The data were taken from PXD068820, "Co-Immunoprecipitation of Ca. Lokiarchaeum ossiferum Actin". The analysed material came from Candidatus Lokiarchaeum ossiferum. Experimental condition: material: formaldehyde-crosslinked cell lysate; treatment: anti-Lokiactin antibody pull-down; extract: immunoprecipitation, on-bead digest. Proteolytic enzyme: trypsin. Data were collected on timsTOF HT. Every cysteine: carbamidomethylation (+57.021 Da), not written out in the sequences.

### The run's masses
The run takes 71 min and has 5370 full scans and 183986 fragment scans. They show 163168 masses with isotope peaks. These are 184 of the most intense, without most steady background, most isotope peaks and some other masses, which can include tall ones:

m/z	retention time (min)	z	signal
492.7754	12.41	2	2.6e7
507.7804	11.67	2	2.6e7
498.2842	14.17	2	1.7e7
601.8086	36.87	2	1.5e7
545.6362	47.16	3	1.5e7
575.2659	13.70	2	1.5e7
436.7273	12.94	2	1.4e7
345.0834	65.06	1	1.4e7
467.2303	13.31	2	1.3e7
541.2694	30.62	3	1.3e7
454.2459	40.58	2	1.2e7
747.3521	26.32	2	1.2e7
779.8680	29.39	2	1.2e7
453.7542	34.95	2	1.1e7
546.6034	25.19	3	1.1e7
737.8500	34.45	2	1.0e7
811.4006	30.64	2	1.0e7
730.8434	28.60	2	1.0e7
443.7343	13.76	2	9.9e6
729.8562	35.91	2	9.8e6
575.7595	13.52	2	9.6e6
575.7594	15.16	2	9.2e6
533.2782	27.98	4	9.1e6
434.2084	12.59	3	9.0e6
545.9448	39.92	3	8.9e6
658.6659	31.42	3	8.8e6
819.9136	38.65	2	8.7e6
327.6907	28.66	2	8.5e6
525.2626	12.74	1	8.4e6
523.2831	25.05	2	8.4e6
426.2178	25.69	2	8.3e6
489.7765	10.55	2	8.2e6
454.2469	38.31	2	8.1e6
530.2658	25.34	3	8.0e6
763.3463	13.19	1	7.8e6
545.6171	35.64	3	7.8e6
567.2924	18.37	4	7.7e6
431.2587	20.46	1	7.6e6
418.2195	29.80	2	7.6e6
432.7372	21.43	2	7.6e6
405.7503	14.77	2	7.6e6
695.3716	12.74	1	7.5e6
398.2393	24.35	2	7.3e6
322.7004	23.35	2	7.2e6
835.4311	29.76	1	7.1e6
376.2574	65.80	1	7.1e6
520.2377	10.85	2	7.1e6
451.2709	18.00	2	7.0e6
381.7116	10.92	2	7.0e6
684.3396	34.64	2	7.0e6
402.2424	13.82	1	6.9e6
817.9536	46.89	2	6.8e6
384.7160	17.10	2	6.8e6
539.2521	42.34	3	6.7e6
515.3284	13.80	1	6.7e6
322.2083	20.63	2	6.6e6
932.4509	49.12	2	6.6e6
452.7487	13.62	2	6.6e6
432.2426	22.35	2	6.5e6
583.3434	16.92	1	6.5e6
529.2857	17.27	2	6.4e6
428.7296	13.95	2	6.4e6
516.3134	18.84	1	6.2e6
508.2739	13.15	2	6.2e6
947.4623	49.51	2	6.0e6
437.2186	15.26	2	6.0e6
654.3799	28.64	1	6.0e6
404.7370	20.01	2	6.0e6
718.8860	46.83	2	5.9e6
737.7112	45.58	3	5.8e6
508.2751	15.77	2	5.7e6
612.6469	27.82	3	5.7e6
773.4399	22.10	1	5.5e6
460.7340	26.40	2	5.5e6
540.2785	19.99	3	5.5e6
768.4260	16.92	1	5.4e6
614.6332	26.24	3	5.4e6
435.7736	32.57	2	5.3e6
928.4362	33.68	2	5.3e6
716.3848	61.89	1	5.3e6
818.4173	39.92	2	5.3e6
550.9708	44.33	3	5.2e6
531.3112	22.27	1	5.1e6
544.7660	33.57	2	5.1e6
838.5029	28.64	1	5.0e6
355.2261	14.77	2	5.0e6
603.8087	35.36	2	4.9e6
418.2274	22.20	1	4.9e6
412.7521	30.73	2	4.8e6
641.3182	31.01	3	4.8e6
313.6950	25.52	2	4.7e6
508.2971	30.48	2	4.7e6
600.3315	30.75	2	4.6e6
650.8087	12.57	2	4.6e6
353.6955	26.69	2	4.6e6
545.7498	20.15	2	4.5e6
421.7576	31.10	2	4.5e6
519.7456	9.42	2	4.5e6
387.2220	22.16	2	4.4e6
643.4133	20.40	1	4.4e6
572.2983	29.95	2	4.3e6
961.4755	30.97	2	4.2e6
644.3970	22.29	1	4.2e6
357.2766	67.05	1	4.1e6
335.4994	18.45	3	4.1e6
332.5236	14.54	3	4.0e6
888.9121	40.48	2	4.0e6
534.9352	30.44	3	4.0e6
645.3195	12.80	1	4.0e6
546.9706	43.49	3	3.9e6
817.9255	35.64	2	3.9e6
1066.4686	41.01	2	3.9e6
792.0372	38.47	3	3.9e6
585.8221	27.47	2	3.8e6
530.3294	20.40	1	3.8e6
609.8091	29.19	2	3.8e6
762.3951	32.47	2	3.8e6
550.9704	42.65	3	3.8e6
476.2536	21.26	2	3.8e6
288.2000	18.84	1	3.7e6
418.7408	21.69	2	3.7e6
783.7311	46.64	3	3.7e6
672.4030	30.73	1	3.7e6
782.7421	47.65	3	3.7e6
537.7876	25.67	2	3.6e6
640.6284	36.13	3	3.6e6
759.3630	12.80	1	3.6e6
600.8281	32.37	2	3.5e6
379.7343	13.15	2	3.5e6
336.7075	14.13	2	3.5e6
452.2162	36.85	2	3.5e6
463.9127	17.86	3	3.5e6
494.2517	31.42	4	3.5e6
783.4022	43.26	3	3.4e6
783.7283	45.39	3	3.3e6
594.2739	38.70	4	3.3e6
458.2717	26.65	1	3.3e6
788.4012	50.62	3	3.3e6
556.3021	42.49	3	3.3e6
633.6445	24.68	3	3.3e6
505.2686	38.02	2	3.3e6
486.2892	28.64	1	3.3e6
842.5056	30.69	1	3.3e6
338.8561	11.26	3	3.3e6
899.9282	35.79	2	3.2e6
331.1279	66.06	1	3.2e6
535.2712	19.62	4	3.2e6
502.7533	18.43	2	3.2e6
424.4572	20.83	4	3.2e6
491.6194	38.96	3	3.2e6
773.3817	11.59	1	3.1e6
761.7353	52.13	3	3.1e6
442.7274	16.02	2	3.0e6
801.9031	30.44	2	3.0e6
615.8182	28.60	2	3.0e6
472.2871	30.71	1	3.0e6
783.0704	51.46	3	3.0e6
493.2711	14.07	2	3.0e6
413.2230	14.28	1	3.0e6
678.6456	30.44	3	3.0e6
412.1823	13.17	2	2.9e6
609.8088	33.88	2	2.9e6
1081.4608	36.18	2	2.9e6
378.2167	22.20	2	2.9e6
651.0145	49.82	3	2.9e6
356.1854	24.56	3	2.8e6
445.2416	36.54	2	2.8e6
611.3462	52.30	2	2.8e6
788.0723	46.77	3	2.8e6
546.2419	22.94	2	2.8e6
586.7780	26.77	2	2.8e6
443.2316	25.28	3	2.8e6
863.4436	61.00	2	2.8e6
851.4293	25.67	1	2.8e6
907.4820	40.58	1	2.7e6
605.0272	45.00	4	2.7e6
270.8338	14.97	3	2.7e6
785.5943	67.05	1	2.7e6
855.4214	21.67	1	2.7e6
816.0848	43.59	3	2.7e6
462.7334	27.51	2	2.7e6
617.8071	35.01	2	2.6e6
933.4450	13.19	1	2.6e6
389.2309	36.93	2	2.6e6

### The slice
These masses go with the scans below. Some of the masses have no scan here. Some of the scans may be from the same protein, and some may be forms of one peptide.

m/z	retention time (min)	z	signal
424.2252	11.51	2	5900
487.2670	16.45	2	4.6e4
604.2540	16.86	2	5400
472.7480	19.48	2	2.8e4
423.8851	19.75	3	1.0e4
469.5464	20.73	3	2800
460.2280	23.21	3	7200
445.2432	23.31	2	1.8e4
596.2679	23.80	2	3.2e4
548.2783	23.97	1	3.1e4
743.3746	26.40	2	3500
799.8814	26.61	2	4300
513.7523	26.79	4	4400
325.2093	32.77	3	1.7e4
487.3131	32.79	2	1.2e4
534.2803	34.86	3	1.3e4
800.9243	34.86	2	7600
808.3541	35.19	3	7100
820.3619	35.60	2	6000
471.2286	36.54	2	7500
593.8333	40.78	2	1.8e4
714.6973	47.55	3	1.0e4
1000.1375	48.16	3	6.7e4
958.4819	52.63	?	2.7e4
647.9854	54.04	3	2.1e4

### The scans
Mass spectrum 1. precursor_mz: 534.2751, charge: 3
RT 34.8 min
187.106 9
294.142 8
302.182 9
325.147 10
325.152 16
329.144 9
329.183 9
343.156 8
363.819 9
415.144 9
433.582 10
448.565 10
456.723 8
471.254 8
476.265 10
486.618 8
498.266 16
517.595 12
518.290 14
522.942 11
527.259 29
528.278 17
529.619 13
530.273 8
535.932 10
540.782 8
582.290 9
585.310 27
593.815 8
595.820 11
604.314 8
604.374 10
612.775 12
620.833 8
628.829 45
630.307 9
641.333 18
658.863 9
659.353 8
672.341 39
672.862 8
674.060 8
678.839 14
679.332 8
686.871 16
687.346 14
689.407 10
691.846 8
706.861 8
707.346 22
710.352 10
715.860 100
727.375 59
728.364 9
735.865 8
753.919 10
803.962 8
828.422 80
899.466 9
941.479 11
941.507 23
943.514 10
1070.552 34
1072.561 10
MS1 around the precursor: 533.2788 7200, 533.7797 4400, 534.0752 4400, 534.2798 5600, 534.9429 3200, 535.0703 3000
Fragment annotation:
m/z 527.259: y4
m/z 727.375: y6
m/z 828.422: y7
m/z 941.507: y8
m/z 471.254: y8 2+
m/z 1070.552: y9
m/z 585.310: y10 2+
m/z 628.829: y11 2+
m/z 672.341: y12 2+
m/z 448.565: y12 3+
m/z 715.860: y13 2+
m/z 710.352: y6-NH3
m/z 706.861: y13-H2O 2+
m/z 707.346: y13-NH3 2+
m/z 528.278: p-H2O 3+
m/z 187.106: internal SV
Leading candidate: GISSSVELTSIEHNK
Estimated probability: 99%
Protein: Chromosome partition protein Smc (NEF87_004195, A0ABY6HWM7)

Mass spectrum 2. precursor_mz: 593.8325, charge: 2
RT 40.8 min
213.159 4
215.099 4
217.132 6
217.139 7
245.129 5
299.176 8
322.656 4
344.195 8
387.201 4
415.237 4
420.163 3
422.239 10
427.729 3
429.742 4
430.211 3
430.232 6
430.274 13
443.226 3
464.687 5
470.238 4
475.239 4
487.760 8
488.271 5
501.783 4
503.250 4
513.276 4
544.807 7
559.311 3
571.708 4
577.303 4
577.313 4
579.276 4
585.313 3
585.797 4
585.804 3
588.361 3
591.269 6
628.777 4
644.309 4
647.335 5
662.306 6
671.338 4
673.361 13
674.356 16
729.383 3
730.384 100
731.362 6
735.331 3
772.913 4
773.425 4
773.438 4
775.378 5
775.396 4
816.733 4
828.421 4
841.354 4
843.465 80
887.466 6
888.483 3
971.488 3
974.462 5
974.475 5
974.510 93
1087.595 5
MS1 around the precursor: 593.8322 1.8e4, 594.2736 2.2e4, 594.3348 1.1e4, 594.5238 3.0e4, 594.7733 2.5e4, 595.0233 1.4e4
Fragment annotation:
m/z 430.274: y4
m/z 559.311: y5
m/z 673.361: y6
m/z 730.384: y7
m/z 843.465: y8
m/z 422.239: y8 2+
m/z 974.510: y9
m/z 487.760: y9 2+
m/z 1087.595: y10
m/z 213.159: b2
m/z 344.195: b3
m/z 828.421: b8
m/z 585.313: p-NH3 2+
m/z 245.129: internal IM
m/z 415.237: internal IMLG
Leading candidate: VIMLGNEAIAR
Estimated probability: 99%
Protein: Indolepyruvate oxidoreductase subunit IorA (NEF87_005012, A0ABY6I2C8)

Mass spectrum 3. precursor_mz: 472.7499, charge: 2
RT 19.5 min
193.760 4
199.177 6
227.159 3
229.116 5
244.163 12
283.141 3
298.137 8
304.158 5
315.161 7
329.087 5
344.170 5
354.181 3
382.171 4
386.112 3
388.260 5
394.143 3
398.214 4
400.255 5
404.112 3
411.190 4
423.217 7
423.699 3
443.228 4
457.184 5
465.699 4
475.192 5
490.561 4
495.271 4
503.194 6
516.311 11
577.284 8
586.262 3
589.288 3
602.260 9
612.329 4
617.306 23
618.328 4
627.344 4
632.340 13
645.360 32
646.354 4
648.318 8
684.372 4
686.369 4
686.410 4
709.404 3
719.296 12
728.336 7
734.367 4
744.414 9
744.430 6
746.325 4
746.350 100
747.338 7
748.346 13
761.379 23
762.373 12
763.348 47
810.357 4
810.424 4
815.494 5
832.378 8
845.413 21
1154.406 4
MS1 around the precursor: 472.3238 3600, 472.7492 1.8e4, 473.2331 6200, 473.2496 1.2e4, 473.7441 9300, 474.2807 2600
Fragment annotation:
m/z 244.163: y2
m/z 400.255: y4
m/z 617.306: y6
m/z 746.350: y7
m/z 845.413: y8
m/z 423.217: y8 2+
m/z 602.260: b6
m/z 728.336: y7-H2O
Leading candidate: VVEGCGVPK
Estimated probability: 99%
Protein: Indolepyruvate oxidoreductase subunit IorA (NEF87_005012, A0ABY6I2C8)

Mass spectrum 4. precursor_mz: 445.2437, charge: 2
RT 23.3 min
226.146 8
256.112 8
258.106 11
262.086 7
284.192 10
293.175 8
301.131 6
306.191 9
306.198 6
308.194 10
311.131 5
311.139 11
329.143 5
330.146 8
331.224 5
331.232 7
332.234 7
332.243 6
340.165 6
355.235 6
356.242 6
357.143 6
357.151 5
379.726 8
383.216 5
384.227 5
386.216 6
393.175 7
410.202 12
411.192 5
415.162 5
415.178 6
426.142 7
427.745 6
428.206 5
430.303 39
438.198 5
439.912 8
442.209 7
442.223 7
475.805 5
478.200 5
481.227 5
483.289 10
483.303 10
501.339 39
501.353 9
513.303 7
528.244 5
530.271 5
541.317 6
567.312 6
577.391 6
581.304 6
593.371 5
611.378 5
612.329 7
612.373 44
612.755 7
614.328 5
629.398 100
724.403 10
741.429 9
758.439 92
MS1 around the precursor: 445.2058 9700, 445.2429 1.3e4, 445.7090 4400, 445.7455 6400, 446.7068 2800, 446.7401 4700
Fragment annotation:
m/z 331.232: y3
m/z 430.303: y4
m/z 501.339: y5
m/z 629.398: y6
m/z 758.439: y7
m/z 379.726: y7 2+
m/z 612.373: y6-NH3
m/z 258.106: internal EQ
m/z 329.143: internal EQA
m/z 355.235: internal AVLA
Leading candidate: MEQAVLAK
Estimated probability: 99%
Protein: Indolepyruvate oxidoreductase subunit IorA (NEF87_005012, A0ABY6I2C8)

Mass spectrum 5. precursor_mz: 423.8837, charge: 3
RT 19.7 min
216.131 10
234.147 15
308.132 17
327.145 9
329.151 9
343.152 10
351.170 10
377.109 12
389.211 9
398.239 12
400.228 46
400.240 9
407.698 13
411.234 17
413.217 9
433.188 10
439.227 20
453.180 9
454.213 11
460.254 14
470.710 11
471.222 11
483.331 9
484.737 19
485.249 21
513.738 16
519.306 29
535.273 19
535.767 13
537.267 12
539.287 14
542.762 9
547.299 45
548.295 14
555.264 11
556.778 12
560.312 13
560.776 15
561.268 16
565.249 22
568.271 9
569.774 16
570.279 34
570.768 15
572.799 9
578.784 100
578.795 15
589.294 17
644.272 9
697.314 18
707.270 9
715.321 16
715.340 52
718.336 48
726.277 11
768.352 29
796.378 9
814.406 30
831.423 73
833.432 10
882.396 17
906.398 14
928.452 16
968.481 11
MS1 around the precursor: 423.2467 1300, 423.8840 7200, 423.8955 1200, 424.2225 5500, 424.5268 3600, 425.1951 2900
Fragment annotation:
m/z 389.211: y3
m/z 460.254: y4
m/z 589.294: y5
m/z 718.336: y6
m/z 831.423: y7
m/z 968.481: y8
m/z 484.737: y8 2+
m/z 535.273: y9 2+
m/z 578.784: y10 2+
m/z 439.227: b4
m/z 814.406: y7-NH3
m/z 407.698: y7-NH3 2+
m/z 569.774: y10-H2O 2+
m/z 570.279: y10-NH3 2+
m/z 411.234: a4
Leading candidate: LSTHLEEANQK
Estimated probability: 99%
Protein: Chromosome partition protein Smc (NEF87_004195, A0ABY6HWM7)

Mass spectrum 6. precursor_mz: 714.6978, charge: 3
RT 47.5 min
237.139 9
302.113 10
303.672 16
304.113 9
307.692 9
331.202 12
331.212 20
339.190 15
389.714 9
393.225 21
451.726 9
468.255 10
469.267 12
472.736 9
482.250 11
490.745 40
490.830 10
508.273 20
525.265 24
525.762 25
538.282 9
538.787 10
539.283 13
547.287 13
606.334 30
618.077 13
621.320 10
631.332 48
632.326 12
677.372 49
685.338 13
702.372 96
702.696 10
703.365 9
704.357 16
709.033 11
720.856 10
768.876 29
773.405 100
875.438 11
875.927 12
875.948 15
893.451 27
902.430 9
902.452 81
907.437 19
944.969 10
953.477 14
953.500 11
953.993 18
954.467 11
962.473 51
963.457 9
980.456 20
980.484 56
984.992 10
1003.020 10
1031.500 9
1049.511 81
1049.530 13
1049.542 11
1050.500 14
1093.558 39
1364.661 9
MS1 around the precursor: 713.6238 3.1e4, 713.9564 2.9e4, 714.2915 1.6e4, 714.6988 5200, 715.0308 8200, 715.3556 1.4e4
Fragment annotation:
m/z 331.212: y3
m/z 631.332: y5
m/z 702.372: y6
m/z 773.405: y7
m/z 902.452: y8
m/z 451.726: y8 2+
m/z 1049.511: y9
m/z 525.265: y9 2+
m/z 1364.661: y12
m/z 768.876: y14 2+
m/z 875.438: y16 2+
m/z 953.477: y18 2+
m/z 1003.020: y19 2+
m/z 237.139: b2
m/z 393.225: b4
m/z 606.334: b6
m/z 303.672: b6 2+
m/z 677.372: b7
m/z 339.190: b7 2+
m/z 389.714: b8 2+
m/z 893.451: b9
m/z 980.484: b10
m/z 490.745: b10 2+
m/z 1093.558: b11
m/z 547.287: b11 2+
m/z 685.338: b13 2+
m/z 720.856: b14 2+
m/z 1031.500: y9-H2O
m/z 944.969: y18-NH3 2+
m/z 962.473: b10-H2O
m/z 963.457: b10-NH3
m/z 538.282: b11-H2O 2+
m/z 709.033: p-NH3 3+
m/z 304.113: internal TDS
m/z 525.762: y9 2+ iso1
m/z 538.787: b11-H2O 2+ iso1
Leading candidate: HVGVNVATDSLFEAAYHGVR
Estimated probability: 99%
Protein: Indolepyruvate oxidoreductase subunit IorA (NEF87_005012, A0ABY6I2C8)

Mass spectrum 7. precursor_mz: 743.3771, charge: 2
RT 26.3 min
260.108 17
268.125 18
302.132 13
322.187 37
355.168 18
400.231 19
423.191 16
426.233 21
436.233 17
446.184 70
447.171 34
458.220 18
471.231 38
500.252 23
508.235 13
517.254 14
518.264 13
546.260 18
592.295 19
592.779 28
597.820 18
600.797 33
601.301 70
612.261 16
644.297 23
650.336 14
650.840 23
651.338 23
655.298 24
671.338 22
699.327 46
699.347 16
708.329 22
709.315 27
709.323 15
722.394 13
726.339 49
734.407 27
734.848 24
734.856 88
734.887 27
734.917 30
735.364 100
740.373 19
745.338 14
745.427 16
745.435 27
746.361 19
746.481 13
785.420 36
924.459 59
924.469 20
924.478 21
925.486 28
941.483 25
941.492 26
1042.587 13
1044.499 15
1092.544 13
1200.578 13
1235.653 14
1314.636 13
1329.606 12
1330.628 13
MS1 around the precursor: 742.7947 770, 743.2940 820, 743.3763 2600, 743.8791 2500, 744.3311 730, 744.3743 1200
Fragment annotation:
m/z 400.231: y3
m/z 941.492: y8
m/z 1200.578: y10
m/z 600.797: y10 2+
m/z 650.336: y11 2+
m/z 446.184: b3
m/z 592.295: b10 2+
m/z 740.373: y6-NH3
m/z 924.469: y8-NH3
m/z 734.856: p-NH3 2+
m/z 735.364: p-NH3 2+ iso1
Leading candidate: WVCVPSNSRPQR
Estimated probability: 99%
Protein: Indolepyruvate oxidoreductase subunit IorA (NEF87_005012, A0ABY6I2C8)

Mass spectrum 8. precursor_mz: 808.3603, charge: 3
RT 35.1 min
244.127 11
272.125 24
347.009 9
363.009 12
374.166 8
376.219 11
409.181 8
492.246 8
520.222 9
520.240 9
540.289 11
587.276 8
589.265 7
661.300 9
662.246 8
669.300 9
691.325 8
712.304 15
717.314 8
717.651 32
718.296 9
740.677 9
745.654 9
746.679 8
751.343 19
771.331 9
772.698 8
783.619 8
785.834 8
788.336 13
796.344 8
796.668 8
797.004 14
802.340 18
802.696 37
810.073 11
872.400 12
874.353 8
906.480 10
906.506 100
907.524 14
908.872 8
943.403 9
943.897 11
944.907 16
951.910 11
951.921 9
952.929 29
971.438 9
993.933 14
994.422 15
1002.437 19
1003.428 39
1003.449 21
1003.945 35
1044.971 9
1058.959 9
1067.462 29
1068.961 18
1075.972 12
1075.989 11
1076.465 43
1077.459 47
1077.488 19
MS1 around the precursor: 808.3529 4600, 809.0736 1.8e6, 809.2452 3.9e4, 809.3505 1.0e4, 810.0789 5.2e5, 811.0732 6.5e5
Fragment annotation: no ion series assigned
Leading candidate: unidentified

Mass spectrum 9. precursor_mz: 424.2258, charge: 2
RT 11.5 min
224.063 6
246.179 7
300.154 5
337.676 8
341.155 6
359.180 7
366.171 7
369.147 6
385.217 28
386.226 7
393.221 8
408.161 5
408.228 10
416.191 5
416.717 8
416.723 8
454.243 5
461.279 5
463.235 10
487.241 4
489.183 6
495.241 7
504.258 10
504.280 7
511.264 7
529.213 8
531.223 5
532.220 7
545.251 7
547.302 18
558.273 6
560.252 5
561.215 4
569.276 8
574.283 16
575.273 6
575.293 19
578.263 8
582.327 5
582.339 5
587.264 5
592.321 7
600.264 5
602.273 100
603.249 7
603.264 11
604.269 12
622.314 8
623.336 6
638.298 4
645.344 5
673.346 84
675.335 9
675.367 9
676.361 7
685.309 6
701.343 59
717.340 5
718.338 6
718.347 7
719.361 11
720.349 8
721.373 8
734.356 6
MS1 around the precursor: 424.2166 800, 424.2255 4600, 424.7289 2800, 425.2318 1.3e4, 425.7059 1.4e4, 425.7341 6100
Fragment annotation:
m/z 246.179: y2
m/z 463.235: y4
m/z 578.263: y5
m/z 734.356: y6
m/z 385.217: b3
m/z 545.251: b4
m/z 602.273: b5
m/z 701.343: b6
m/z 560.252: y5-H2O
m/z 717.340: y6-NH3
m/z 673.346: a6
Leading candidate: LRDCGVK
Estimated probability: 99%
Protein: Sulfide dehydrogenase subunit alpha (NEF87_003529, A0ABY6HUQ2)

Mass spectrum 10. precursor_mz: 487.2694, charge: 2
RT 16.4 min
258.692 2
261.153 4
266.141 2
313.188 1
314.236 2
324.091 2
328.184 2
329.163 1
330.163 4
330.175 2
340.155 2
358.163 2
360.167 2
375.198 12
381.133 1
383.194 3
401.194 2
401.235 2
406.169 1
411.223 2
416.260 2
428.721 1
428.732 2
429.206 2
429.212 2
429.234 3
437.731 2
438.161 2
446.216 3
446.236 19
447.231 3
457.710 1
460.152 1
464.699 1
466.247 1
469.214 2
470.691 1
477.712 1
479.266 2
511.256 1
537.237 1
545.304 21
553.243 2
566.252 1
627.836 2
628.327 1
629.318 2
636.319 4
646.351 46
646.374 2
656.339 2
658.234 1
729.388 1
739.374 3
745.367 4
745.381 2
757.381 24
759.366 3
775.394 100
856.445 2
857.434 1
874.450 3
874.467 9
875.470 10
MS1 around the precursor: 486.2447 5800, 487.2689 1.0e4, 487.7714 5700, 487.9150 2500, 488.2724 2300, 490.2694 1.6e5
Fragment annotation: no ion series assigned
Leading candidate: unknown

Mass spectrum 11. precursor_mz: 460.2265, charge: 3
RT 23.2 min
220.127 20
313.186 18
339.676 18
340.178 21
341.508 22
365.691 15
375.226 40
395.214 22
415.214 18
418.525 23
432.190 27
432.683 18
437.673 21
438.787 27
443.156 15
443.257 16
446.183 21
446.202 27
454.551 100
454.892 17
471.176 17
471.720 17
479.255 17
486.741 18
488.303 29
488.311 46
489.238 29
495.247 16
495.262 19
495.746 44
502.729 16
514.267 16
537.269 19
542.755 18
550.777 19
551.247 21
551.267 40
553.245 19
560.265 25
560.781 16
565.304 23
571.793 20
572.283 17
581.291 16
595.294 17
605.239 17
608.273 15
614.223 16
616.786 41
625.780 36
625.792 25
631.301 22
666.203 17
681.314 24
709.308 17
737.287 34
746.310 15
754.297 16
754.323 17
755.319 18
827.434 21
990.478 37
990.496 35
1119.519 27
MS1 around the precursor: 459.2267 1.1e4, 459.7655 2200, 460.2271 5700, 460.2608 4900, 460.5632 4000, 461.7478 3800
Fragment annotation:
m/z 375.226: y3
m/z 488.311: y4
m/z 313.186: y5 2+
m/z 827.434: y7
m/z 990.496: y8
m/z 495.746: y8 2+
m/z 1119.519: y9
m/z 560.265: y9 2+
m/z 625.792: y10 2+
m/z 754.297: b6
m/z 446.183: b7 2+
m/z 502.729: b8 2+
m/z 616.786: b10 2+
m/z 486.741: y8-H2O 2+
m/z 551.267: y9-H2O 2+
m/z 737.287: b6-NH3
m/z 437.673: b7-NH3 2+
m/z 608.273: b10-NH3 2+
m/z 454.551: p-NH3 3+
Leading candidate: KMEYSDHLVEK
Estimated probability: 99%
Protein: Chromosome partition protein Smc (NEF87_004195, A0ABY6HWM7)

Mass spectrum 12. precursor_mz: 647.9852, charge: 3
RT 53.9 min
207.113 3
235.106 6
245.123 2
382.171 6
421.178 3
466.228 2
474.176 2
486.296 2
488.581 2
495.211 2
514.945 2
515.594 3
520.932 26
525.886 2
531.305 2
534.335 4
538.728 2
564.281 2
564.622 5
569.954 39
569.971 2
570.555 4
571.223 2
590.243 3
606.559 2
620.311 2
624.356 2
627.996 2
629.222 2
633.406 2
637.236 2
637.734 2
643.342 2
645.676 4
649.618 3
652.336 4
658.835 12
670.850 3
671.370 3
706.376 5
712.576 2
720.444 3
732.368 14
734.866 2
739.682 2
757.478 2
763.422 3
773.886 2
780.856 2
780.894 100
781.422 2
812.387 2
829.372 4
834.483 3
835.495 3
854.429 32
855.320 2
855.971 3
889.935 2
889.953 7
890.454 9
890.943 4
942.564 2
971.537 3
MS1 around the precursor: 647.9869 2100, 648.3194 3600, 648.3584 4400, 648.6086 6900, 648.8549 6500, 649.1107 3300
Fragment annotation:
m/z 534.335: y4
m/z 633.406: y5
m/z 720.444: y6
m/z 834.483: y7
m/z 971.537: y8
m/z 658.835: y11 2+
m/z 732.368: y12 2+
m/z 780.894: y13 2+
m/z 520.932: y13 3+
m/z 854.429: y14 2+
m/z 569.954: y14 3+
m/z 889.953: y15 2+
m/z 235.106: b2
m/z 382.171: b3
m/z 207.113: a2
m/z 590.243: internal PFSEE
m/z 890.454: y15 2+ iso1
Leading candidate: YAFPFSEEHNSVVLFR
Estimated probability: 99%
Protein: Indolepyruvate oxidoreductase subunit IorA (NEF87_005012, A0ABY6I2C8)

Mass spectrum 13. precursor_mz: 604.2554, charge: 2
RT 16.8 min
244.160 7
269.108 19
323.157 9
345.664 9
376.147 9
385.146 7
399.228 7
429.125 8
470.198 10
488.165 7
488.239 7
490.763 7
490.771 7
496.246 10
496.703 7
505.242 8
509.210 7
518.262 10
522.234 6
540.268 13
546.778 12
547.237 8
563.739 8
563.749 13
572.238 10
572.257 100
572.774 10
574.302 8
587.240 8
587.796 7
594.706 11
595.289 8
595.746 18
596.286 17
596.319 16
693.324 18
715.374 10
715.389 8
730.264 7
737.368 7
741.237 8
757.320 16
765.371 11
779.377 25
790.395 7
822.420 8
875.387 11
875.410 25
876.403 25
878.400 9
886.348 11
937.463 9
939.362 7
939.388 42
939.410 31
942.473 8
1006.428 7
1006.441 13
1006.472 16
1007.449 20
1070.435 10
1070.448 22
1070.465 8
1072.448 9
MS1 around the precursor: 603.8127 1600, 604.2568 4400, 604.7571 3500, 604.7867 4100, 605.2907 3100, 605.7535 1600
Fragment annotation:
m/z 779.377: y6
m/z 939.410: y7
m/z 470.198: y7 2+
m/z 1070.448: y8
m/z 269.108: b2
m/z 757.320: b6
m/z 886.348: b7
m/z 715.374: y6-CH4SO
m/z 875.410: y7-CH4SO
m/z 572.257: p-CH4SO 2+
m/z 595.746: p-NH3 2+
Leading candidate: HMCSLQEM[Oxidation]R
Estimated probability: 99%
Protein: Indolepyruvate oxidoreductase subunit IorA (NEF87_005012, A0ABY6I2C8)

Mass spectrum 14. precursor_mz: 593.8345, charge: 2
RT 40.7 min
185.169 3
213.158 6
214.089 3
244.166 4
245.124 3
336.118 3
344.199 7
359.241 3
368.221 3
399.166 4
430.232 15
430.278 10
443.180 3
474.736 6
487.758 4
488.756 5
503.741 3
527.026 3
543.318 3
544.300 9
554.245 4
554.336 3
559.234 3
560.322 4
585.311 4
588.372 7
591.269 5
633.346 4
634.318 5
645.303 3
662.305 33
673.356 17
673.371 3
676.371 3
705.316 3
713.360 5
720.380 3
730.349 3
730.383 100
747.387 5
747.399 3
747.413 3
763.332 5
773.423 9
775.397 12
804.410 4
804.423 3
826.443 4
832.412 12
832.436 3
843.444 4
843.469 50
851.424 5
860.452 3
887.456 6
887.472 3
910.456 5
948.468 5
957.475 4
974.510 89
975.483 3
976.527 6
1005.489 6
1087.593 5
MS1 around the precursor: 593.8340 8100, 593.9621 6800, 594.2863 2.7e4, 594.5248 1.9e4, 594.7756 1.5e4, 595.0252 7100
The same precursor as scan 2 and at about the same time. The peaks in common include that scan's b2, b3, y4, y7, y8, y9, y9 2+ and y10.
Fragment annotation:
m/z 359.241: y3
m/z 430.278: y4
m/z 730.383: y7
m/z 843.469: y8
m/z 974.510: y9
m/z 487.758: y9 2+
m/z 1087.593: y10
m/z 544.300: y10 2+
m/z 213.158: b2
m/z 344.199: b3
m/z 713.360: y7-NH3
m/z 826.443: y8-NH3
m/z 957.475: y9-NH3
Leading candidate: VIMLGNEAIAR
Estimated probability: 99%
Protein: Indolepyruvate oxidoreductase subunit IorA (NEF87_005012, A0ABY6I2C8)

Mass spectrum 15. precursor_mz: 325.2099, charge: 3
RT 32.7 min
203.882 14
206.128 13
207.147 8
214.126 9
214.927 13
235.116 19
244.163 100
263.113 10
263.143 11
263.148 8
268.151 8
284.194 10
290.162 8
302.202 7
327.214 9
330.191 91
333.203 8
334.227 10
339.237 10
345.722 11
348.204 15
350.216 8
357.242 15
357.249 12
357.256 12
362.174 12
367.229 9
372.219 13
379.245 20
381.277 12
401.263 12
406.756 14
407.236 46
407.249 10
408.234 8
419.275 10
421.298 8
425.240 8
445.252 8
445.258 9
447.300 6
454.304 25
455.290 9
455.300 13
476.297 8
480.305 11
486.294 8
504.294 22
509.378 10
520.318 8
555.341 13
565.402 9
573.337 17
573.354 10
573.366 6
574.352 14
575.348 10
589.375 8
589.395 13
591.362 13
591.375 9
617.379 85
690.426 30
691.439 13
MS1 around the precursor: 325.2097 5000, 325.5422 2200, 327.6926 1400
Fragment annotation:
m/z 244.163: y2
m/z 357.249: y3
m/z 454.304: y4
m/z 591.362: y5
m/z 690.426: y6
m/z 345.722: y6 2+
m/z 284.194: b3
m/z 520.318: b5
m/z 617.379: b6
m/z 339.237: y3-H2O
m/z 348.204: internal HPL
m/z 350.216: internal LVH
m/z 407.236: internal GLVH
m/z 445.252: internal HPLP
Leading candidate: LGLVHPLPK
Estimated probability: 95%
Protein: Indolepyruvate oxidoreductase subunit IorA (NEF87_005012, A0ABY6I2C8)

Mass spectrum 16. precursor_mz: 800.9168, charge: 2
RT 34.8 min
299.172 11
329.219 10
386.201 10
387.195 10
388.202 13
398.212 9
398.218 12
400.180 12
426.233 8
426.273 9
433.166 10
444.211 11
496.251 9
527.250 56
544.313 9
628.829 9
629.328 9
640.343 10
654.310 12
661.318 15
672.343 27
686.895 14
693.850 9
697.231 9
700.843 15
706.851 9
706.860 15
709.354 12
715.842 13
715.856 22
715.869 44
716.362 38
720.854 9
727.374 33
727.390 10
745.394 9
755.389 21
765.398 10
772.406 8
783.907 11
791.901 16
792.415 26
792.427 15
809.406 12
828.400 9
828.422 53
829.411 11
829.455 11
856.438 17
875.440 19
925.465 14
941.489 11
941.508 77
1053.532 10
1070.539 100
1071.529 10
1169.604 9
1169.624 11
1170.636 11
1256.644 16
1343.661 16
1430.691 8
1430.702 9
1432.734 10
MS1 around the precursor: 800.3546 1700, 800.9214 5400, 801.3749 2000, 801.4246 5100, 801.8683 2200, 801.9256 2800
The same neutral mass as scan 1, at another charge and at about the same time. Shared peaks include that scan's y4, y6, y7, y8, y9, y11 2+, y12 2+ and y13 2+.
Fragment annotation:
m/z 398.212: y3
m/z 527.250: y4
m/z 640.343: y5
m/z 727.374: y6
m/z 828.422: y7
m/z 941.508: y8
m/z 1070.539: y9
m/z 1169.624: y10
m/z 1256.644: y11
m/z 628.829: y11 2+
m/z 1343.661: y12
m/z 672.343: y12 2+
m/z 1430.702: y13
m/z 715.856: y13 2+
m/z 772.406: y14 2+
m/z 709.354: y6-H2O
m/z 1053.532: y9-NH3
m/z 706.851: y13-H2O 2+
m/z 755.389: b8-H2O
m/z 856.438: b9-H2O
m/z 791.901: p-H2O 2+
m/z 629.328: y11 2+ iso1
m/z 716.362: y13 2+ iso1
m/z 1170.636: y10 iso1
Leading candidate: GISSSVELTSIEHNK
Estimated probability: 99%
Protein: Chromosome partition protein Smc (NEF87_004195, A0ABY6HWM7)

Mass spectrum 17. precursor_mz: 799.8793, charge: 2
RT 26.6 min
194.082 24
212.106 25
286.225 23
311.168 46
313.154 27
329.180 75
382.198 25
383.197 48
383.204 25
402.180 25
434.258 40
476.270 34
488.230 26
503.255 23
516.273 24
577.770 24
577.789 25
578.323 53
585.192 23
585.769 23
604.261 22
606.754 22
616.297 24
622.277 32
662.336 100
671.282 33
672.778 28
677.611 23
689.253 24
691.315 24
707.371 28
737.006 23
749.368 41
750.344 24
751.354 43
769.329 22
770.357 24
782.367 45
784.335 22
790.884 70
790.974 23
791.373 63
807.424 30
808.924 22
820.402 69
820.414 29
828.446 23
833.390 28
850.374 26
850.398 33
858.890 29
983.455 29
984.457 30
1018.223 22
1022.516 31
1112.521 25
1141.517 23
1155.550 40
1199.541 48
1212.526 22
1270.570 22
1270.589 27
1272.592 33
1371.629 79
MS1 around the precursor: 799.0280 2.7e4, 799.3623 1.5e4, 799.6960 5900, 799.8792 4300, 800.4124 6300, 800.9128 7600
Fragment annotation:
m/z 476.270: y4
m/z 662.336: y6
m/z 749.368: y7
m/z 820.402: y8
m/z 983.455: y9
m/z 1112.521: y10
m/z 1199.541: y11
m/z 1270.589: y12
m/z 1371.629: y13
m/z 750.344: y14 2+
m/z 329.180: b3
m/z 616.297: b6
m/z 850.398: b8
m/z 311.168: b3-H2O
m/z 383.197: b4-NH3
m/z 790.884: p-H2O 2+
m/z 791.373: p-NH3 2+
m/z 984.457: y9 iso1
Leading candidate: VQTASEYASGESIEK
Estimated probability: 99%
Protein: Chromosome partition protein Smc (NEF87_004195, A0ABY6HWM7)

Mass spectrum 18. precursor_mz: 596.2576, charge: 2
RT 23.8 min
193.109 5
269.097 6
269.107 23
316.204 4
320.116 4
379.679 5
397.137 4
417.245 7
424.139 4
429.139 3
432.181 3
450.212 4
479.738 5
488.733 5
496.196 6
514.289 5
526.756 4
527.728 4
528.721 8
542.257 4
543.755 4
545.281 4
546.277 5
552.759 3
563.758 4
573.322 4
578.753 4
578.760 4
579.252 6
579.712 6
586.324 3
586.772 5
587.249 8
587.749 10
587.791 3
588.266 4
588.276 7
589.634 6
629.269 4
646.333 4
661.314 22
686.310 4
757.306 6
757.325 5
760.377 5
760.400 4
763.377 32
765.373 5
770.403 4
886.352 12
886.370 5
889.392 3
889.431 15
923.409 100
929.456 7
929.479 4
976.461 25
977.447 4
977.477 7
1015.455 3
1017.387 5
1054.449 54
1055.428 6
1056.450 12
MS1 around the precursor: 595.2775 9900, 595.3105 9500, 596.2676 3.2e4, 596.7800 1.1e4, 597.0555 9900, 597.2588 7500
Relative to scan 13, the neutral mass is about 16.00 Da lighter. Recurring here: scan 13's b2, b6 and b7. Moved by the same mass: that scan's y6 to 763.377, y7 to 923.409, y8 to 1054.449.
Fragment annotation:
m/z 763.377: y6
m/z 923.409: y7
m/z 1054.449: y8
m/z 527.728: y8 2+
m/z 269.107: b2
m/z 429.139: b3
m/z 757.306: b6
m/z 886.352: b7
m/z 1017.387: b8
m/z 587.249: p-H2O 2+
m/z 587.749: p-NH3 2+
Leading candidate: HMCSLQEMR
Estimated probability: 99%
Protein: Indolepyruvate oxidoreductase subunit IorA (NEF87_005012, A0ABY6I2C8)

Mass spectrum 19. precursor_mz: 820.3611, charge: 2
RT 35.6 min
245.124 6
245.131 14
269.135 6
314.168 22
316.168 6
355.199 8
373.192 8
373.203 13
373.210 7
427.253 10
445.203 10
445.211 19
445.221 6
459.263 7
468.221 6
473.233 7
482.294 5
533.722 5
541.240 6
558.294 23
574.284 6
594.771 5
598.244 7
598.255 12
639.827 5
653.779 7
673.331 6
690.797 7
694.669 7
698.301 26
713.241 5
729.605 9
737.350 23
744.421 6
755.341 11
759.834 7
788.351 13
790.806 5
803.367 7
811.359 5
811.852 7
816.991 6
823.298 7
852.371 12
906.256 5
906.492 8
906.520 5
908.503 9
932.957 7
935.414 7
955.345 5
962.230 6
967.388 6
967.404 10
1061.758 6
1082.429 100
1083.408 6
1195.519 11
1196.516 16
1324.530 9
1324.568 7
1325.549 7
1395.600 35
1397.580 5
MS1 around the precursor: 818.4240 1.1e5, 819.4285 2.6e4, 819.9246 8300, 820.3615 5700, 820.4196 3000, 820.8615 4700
Fragment annotation:
m/z 373.210: y3
m/z 574.284: y5
m/z 737.350: y6
m/z 852.371: y7
m/z 967.404: y8
m/z 1082.429: y9
m/z 1195.519: y10
m/z 598.255: y10 2+
m/z 1324.568: y11
m/z 1395.600: y12
m/z 698.301: y12 2+
m/z 245.131: b2
m/z 316.168: b3
m/z 445.211: b4
m/z 558.294: b5
m/z 673.331: b6
m/z 788.351: b7
m/z 355.199: y3-H2O
m/z 653.779: y11-H2O 2+
m/z 811.359: p-H2O 2+
m/z 811.852: p-NH3 2+
m/z 427.253: internal IAEI
m/z 1196.516: y10 iso1
Leading candidate: MIAEIDDDYSNPEK
Estimated probability: 99%
Protein: Chromosome partition protein Smc (NEF87_004195, A0ABY6HWM7)

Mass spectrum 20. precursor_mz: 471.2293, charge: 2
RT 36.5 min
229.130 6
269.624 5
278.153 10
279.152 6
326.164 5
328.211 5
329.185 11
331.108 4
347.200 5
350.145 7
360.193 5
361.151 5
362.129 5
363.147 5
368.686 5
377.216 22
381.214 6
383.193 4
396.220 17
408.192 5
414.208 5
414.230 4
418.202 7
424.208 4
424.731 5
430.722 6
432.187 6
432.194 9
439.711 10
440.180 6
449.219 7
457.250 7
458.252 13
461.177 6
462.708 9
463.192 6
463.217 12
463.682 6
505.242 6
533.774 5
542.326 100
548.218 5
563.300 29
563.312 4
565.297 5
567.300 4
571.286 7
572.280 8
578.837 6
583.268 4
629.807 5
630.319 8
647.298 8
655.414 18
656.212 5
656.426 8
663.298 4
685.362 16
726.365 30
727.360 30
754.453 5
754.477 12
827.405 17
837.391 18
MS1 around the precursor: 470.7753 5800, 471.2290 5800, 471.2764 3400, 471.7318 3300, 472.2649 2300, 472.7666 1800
Fragment annotation:
m/z 278.153: y2
m/z 377.216: y3
m/z 563.300: y4
m/z 726.365: y5
m/z 827.405: y6
m/z 414.208: y6 2+
m/z 360.193: y3-NH3
m/z 361.151: b3-H2O
m/z 362.129: b3-NH3
m/z 548.218: b4-NH3
m/z 449.219: internal YWV
Leading candidate: NTYWVMK
Estimated probability: 90%
Protein: Indolepyruvate oxidoreductase subunit IorA (NEF87_005012, A0ABY6I2C8)

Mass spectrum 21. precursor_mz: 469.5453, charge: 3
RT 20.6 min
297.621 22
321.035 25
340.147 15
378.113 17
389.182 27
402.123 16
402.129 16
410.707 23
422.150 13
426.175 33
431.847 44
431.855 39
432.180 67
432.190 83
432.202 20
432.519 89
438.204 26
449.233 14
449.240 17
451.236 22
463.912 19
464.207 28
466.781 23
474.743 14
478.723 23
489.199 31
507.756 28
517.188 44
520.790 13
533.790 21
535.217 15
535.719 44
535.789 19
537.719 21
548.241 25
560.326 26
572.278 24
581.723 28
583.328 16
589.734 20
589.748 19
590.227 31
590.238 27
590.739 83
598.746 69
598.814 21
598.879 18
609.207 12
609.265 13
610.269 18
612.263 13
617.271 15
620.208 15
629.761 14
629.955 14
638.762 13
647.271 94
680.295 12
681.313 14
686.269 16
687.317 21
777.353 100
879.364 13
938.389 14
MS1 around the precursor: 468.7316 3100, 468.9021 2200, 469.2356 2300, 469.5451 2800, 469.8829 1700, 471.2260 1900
Fragment annotation:
m/z 449.240: y3
m/z 609.265: y4
m/z 680.295: y5
m/z 777.353: y6
m/z 389.182: y6 2+
m/z 598.746: y9 2+
m/z 647.271: y10 2+
m/z 431.847: y10 3+
m/z 432.202: y3-NH3
m/z 590.238: y9-NH3 2+
m/z 638.762: y10-NH3 2+
m/z 612.263: b5-H2O
m/z 517.188: internal PQMC
m/z 432.180: y10 3+ iso1
Leading candidate: LPQMCPACHHR
Estimated probability: 99%
Protein: Indolepyruvate oxidoreductase subunit IorA (NEF87_005012, A0ABY6I2C8)

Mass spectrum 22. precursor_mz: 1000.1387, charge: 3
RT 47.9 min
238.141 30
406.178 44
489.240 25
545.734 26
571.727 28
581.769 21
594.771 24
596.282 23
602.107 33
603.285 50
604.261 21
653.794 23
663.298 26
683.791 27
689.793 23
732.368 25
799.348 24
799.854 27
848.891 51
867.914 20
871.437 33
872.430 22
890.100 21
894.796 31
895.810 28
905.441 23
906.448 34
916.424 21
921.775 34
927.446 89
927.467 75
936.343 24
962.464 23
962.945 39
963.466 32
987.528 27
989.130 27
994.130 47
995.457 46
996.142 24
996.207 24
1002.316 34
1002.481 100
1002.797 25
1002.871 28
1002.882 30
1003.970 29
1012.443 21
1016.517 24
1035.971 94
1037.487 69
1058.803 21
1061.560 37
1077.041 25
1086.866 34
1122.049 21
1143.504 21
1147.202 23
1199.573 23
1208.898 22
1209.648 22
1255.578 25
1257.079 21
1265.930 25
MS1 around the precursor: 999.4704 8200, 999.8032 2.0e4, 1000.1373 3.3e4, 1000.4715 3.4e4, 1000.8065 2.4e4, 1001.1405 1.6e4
Fragment annotation: no ion series assigned
Leading candidate: no peptide assigned

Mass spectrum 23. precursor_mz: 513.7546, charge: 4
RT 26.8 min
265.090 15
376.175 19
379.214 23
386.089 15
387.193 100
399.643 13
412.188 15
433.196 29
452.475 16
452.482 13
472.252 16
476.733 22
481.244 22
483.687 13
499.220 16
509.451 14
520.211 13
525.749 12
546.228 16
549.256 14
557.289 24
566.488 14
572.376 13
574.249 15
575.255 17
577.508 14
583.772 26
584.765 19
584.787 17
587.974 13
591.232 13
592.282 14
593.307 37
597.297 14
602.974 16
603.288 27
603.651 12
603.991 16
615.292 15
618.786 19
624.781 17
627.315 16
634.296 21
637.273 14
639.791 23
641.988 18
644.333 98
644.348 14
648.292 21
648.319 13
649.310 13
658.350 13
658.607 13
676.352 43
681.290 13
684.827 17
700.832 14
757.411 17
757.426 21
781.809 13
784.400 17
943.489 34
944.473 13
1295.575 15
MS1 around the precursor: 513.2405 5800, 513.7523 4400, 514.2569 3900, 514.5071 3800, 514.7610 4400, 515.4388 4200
Fragment annotation:
m/z 387.193: y3
m/z 644.333: y5
m/z 757.426: y6
m/z 379.214: y6 2+
m/z 943.489: y8
m/z 472.252: y8 2+
m/z 593.307: y10 2+
m/z 557.289: y15 3+
m/z 602.974: y16 3+
m/z 452.482: y16 4+
m/z 583.772: b11 2+
m/z 1295.575: b12
m/z 648.292: b12 2+
m/z 627.315: y5-NH3
m/z 584.787: y10-NH3 2+
m/z 575.255: b11-NH3 2+
m/z 639.791: b12-NH3 2+
Leading candidate: MNHGRGDVELGEIEKPDR
Estimated probability: 90%
Protein: Indolepyruvate oxidoreductase subunit IorA (NEF87_005012, A0ABY6I2C8)

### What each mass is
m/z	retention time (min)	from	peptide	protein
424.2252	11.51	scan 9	LRDCGVK	Sulfide dehydrogenase subunit alpha (A0ABY6HUQ2)
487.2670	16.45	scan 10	not assigned	-
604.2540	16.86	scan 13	HMCSLQEM[Oxidation]R	Indolepyruvate oxidoreductase subunit IorA (A0ABY6I2C8)
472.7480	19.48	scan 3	VVEGCGVPK	Indolepyruvate oxidoreductase subunit IorA (A0ABY6I2C8)
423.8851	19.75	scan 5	LSTHLEEANQK	Chromosome partition protein Smc (A0ABY6HWM7)
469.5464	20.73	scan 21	LPQMCPACHHR	Indolepyruvate oxidoreductase subunit IorA (A0ABY6I2C8)
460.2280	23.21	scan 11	KMEYSDHLVEK	Chromosome partition protein Smc (A0ABY6HWM7)
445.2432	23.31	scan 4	MEQAVLAK	Indolepyruvate oxidoreductase subunit IorA (A0ABY6I2C8)
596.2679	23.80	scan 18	HMCSLQEMR	Indolepyruvate oxidoreductase subunit IorA (A0ABY6I2C8)
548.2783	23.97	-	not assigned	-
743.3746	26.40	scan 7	WVCVPSNSRPQR	Indolepyruvate oxidoreductase subunit IorA (A0ABY6I2C8)
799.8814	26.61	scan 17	VQTASEYASGESIEK	Chromosome partition protein Smc (A0ABY6HWM7)
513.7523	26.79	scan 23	MNHGRGDVELGEIEKPDR	Indolepyruvate oxidoreductase subunit IorA (A0ABY6I2C8)
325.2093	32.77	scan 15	LGLVHPLPK	Indolepyruvate oxidoreductase subunit IorA (A0ABY6I2C8)
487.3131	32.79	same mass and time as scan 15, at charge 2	LGLVHPLPK	Indolepyruvate oxidoreductase subunit IorA (A0ABY6I2C8)
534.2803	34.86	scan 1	GISSSVELTSIEHNK	Chromosome partition protein Smc (A0ABY6HWM7)
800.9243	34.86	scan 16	GISSSVELTSIEHNK	Chromosome partition protein Smc (A0ABY6HWM7)
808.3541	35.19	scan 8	not assigned	-
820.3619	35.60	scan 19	MIAEIDDDYSNPEK	Chromosome partition protein Smc (A0ABY6HWM7)
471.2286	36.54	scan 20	NTYWVMK	Indolepyruvate oxidoreductase subunit IorA (A0ABY6I2C8)
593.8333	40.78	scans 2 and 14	VIMLGNEAIAR	Indolepyruvate oxidoreductase subunit IorA (A0ABY6I2C8)
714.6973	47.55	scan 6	HVGVNVATDSLFEAAYHGVR	Indolepyruvate oxidoreductase subunit IorA (A0ABY6I2C8)
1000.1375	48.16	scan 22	not assigned	-
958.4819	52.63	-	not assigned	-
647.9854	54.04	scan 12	YAFPFSEEHNSVVLFR	Indolepyruvate oxidoreductase subunit IorA (A0ABY6I2C8)

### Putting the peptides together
- Scans 1, 5, 11, 16, 17 and 19: 5 peptides of Chromosome partition protein Smc (NEF87_004195, A0ABY6HWM7). These scans cover residues 24-38, 143-167, 218-232 and 236-246 of its 380 residues.
- Scans 2, 3, 4, 6, 7, 12, 13, 14, 15, 18, 20, 21 and 23: 11 peptides of Indolepyruvate oxidoreductase subunit IorA (NEF87_005012, A0ABY6I2C8). These scans cover residues 18-28, 94-113, 161-176, 181-198, 209-220, 284-292, 378-395, 516-524, 542-549 and 558-566 of its 636 residues.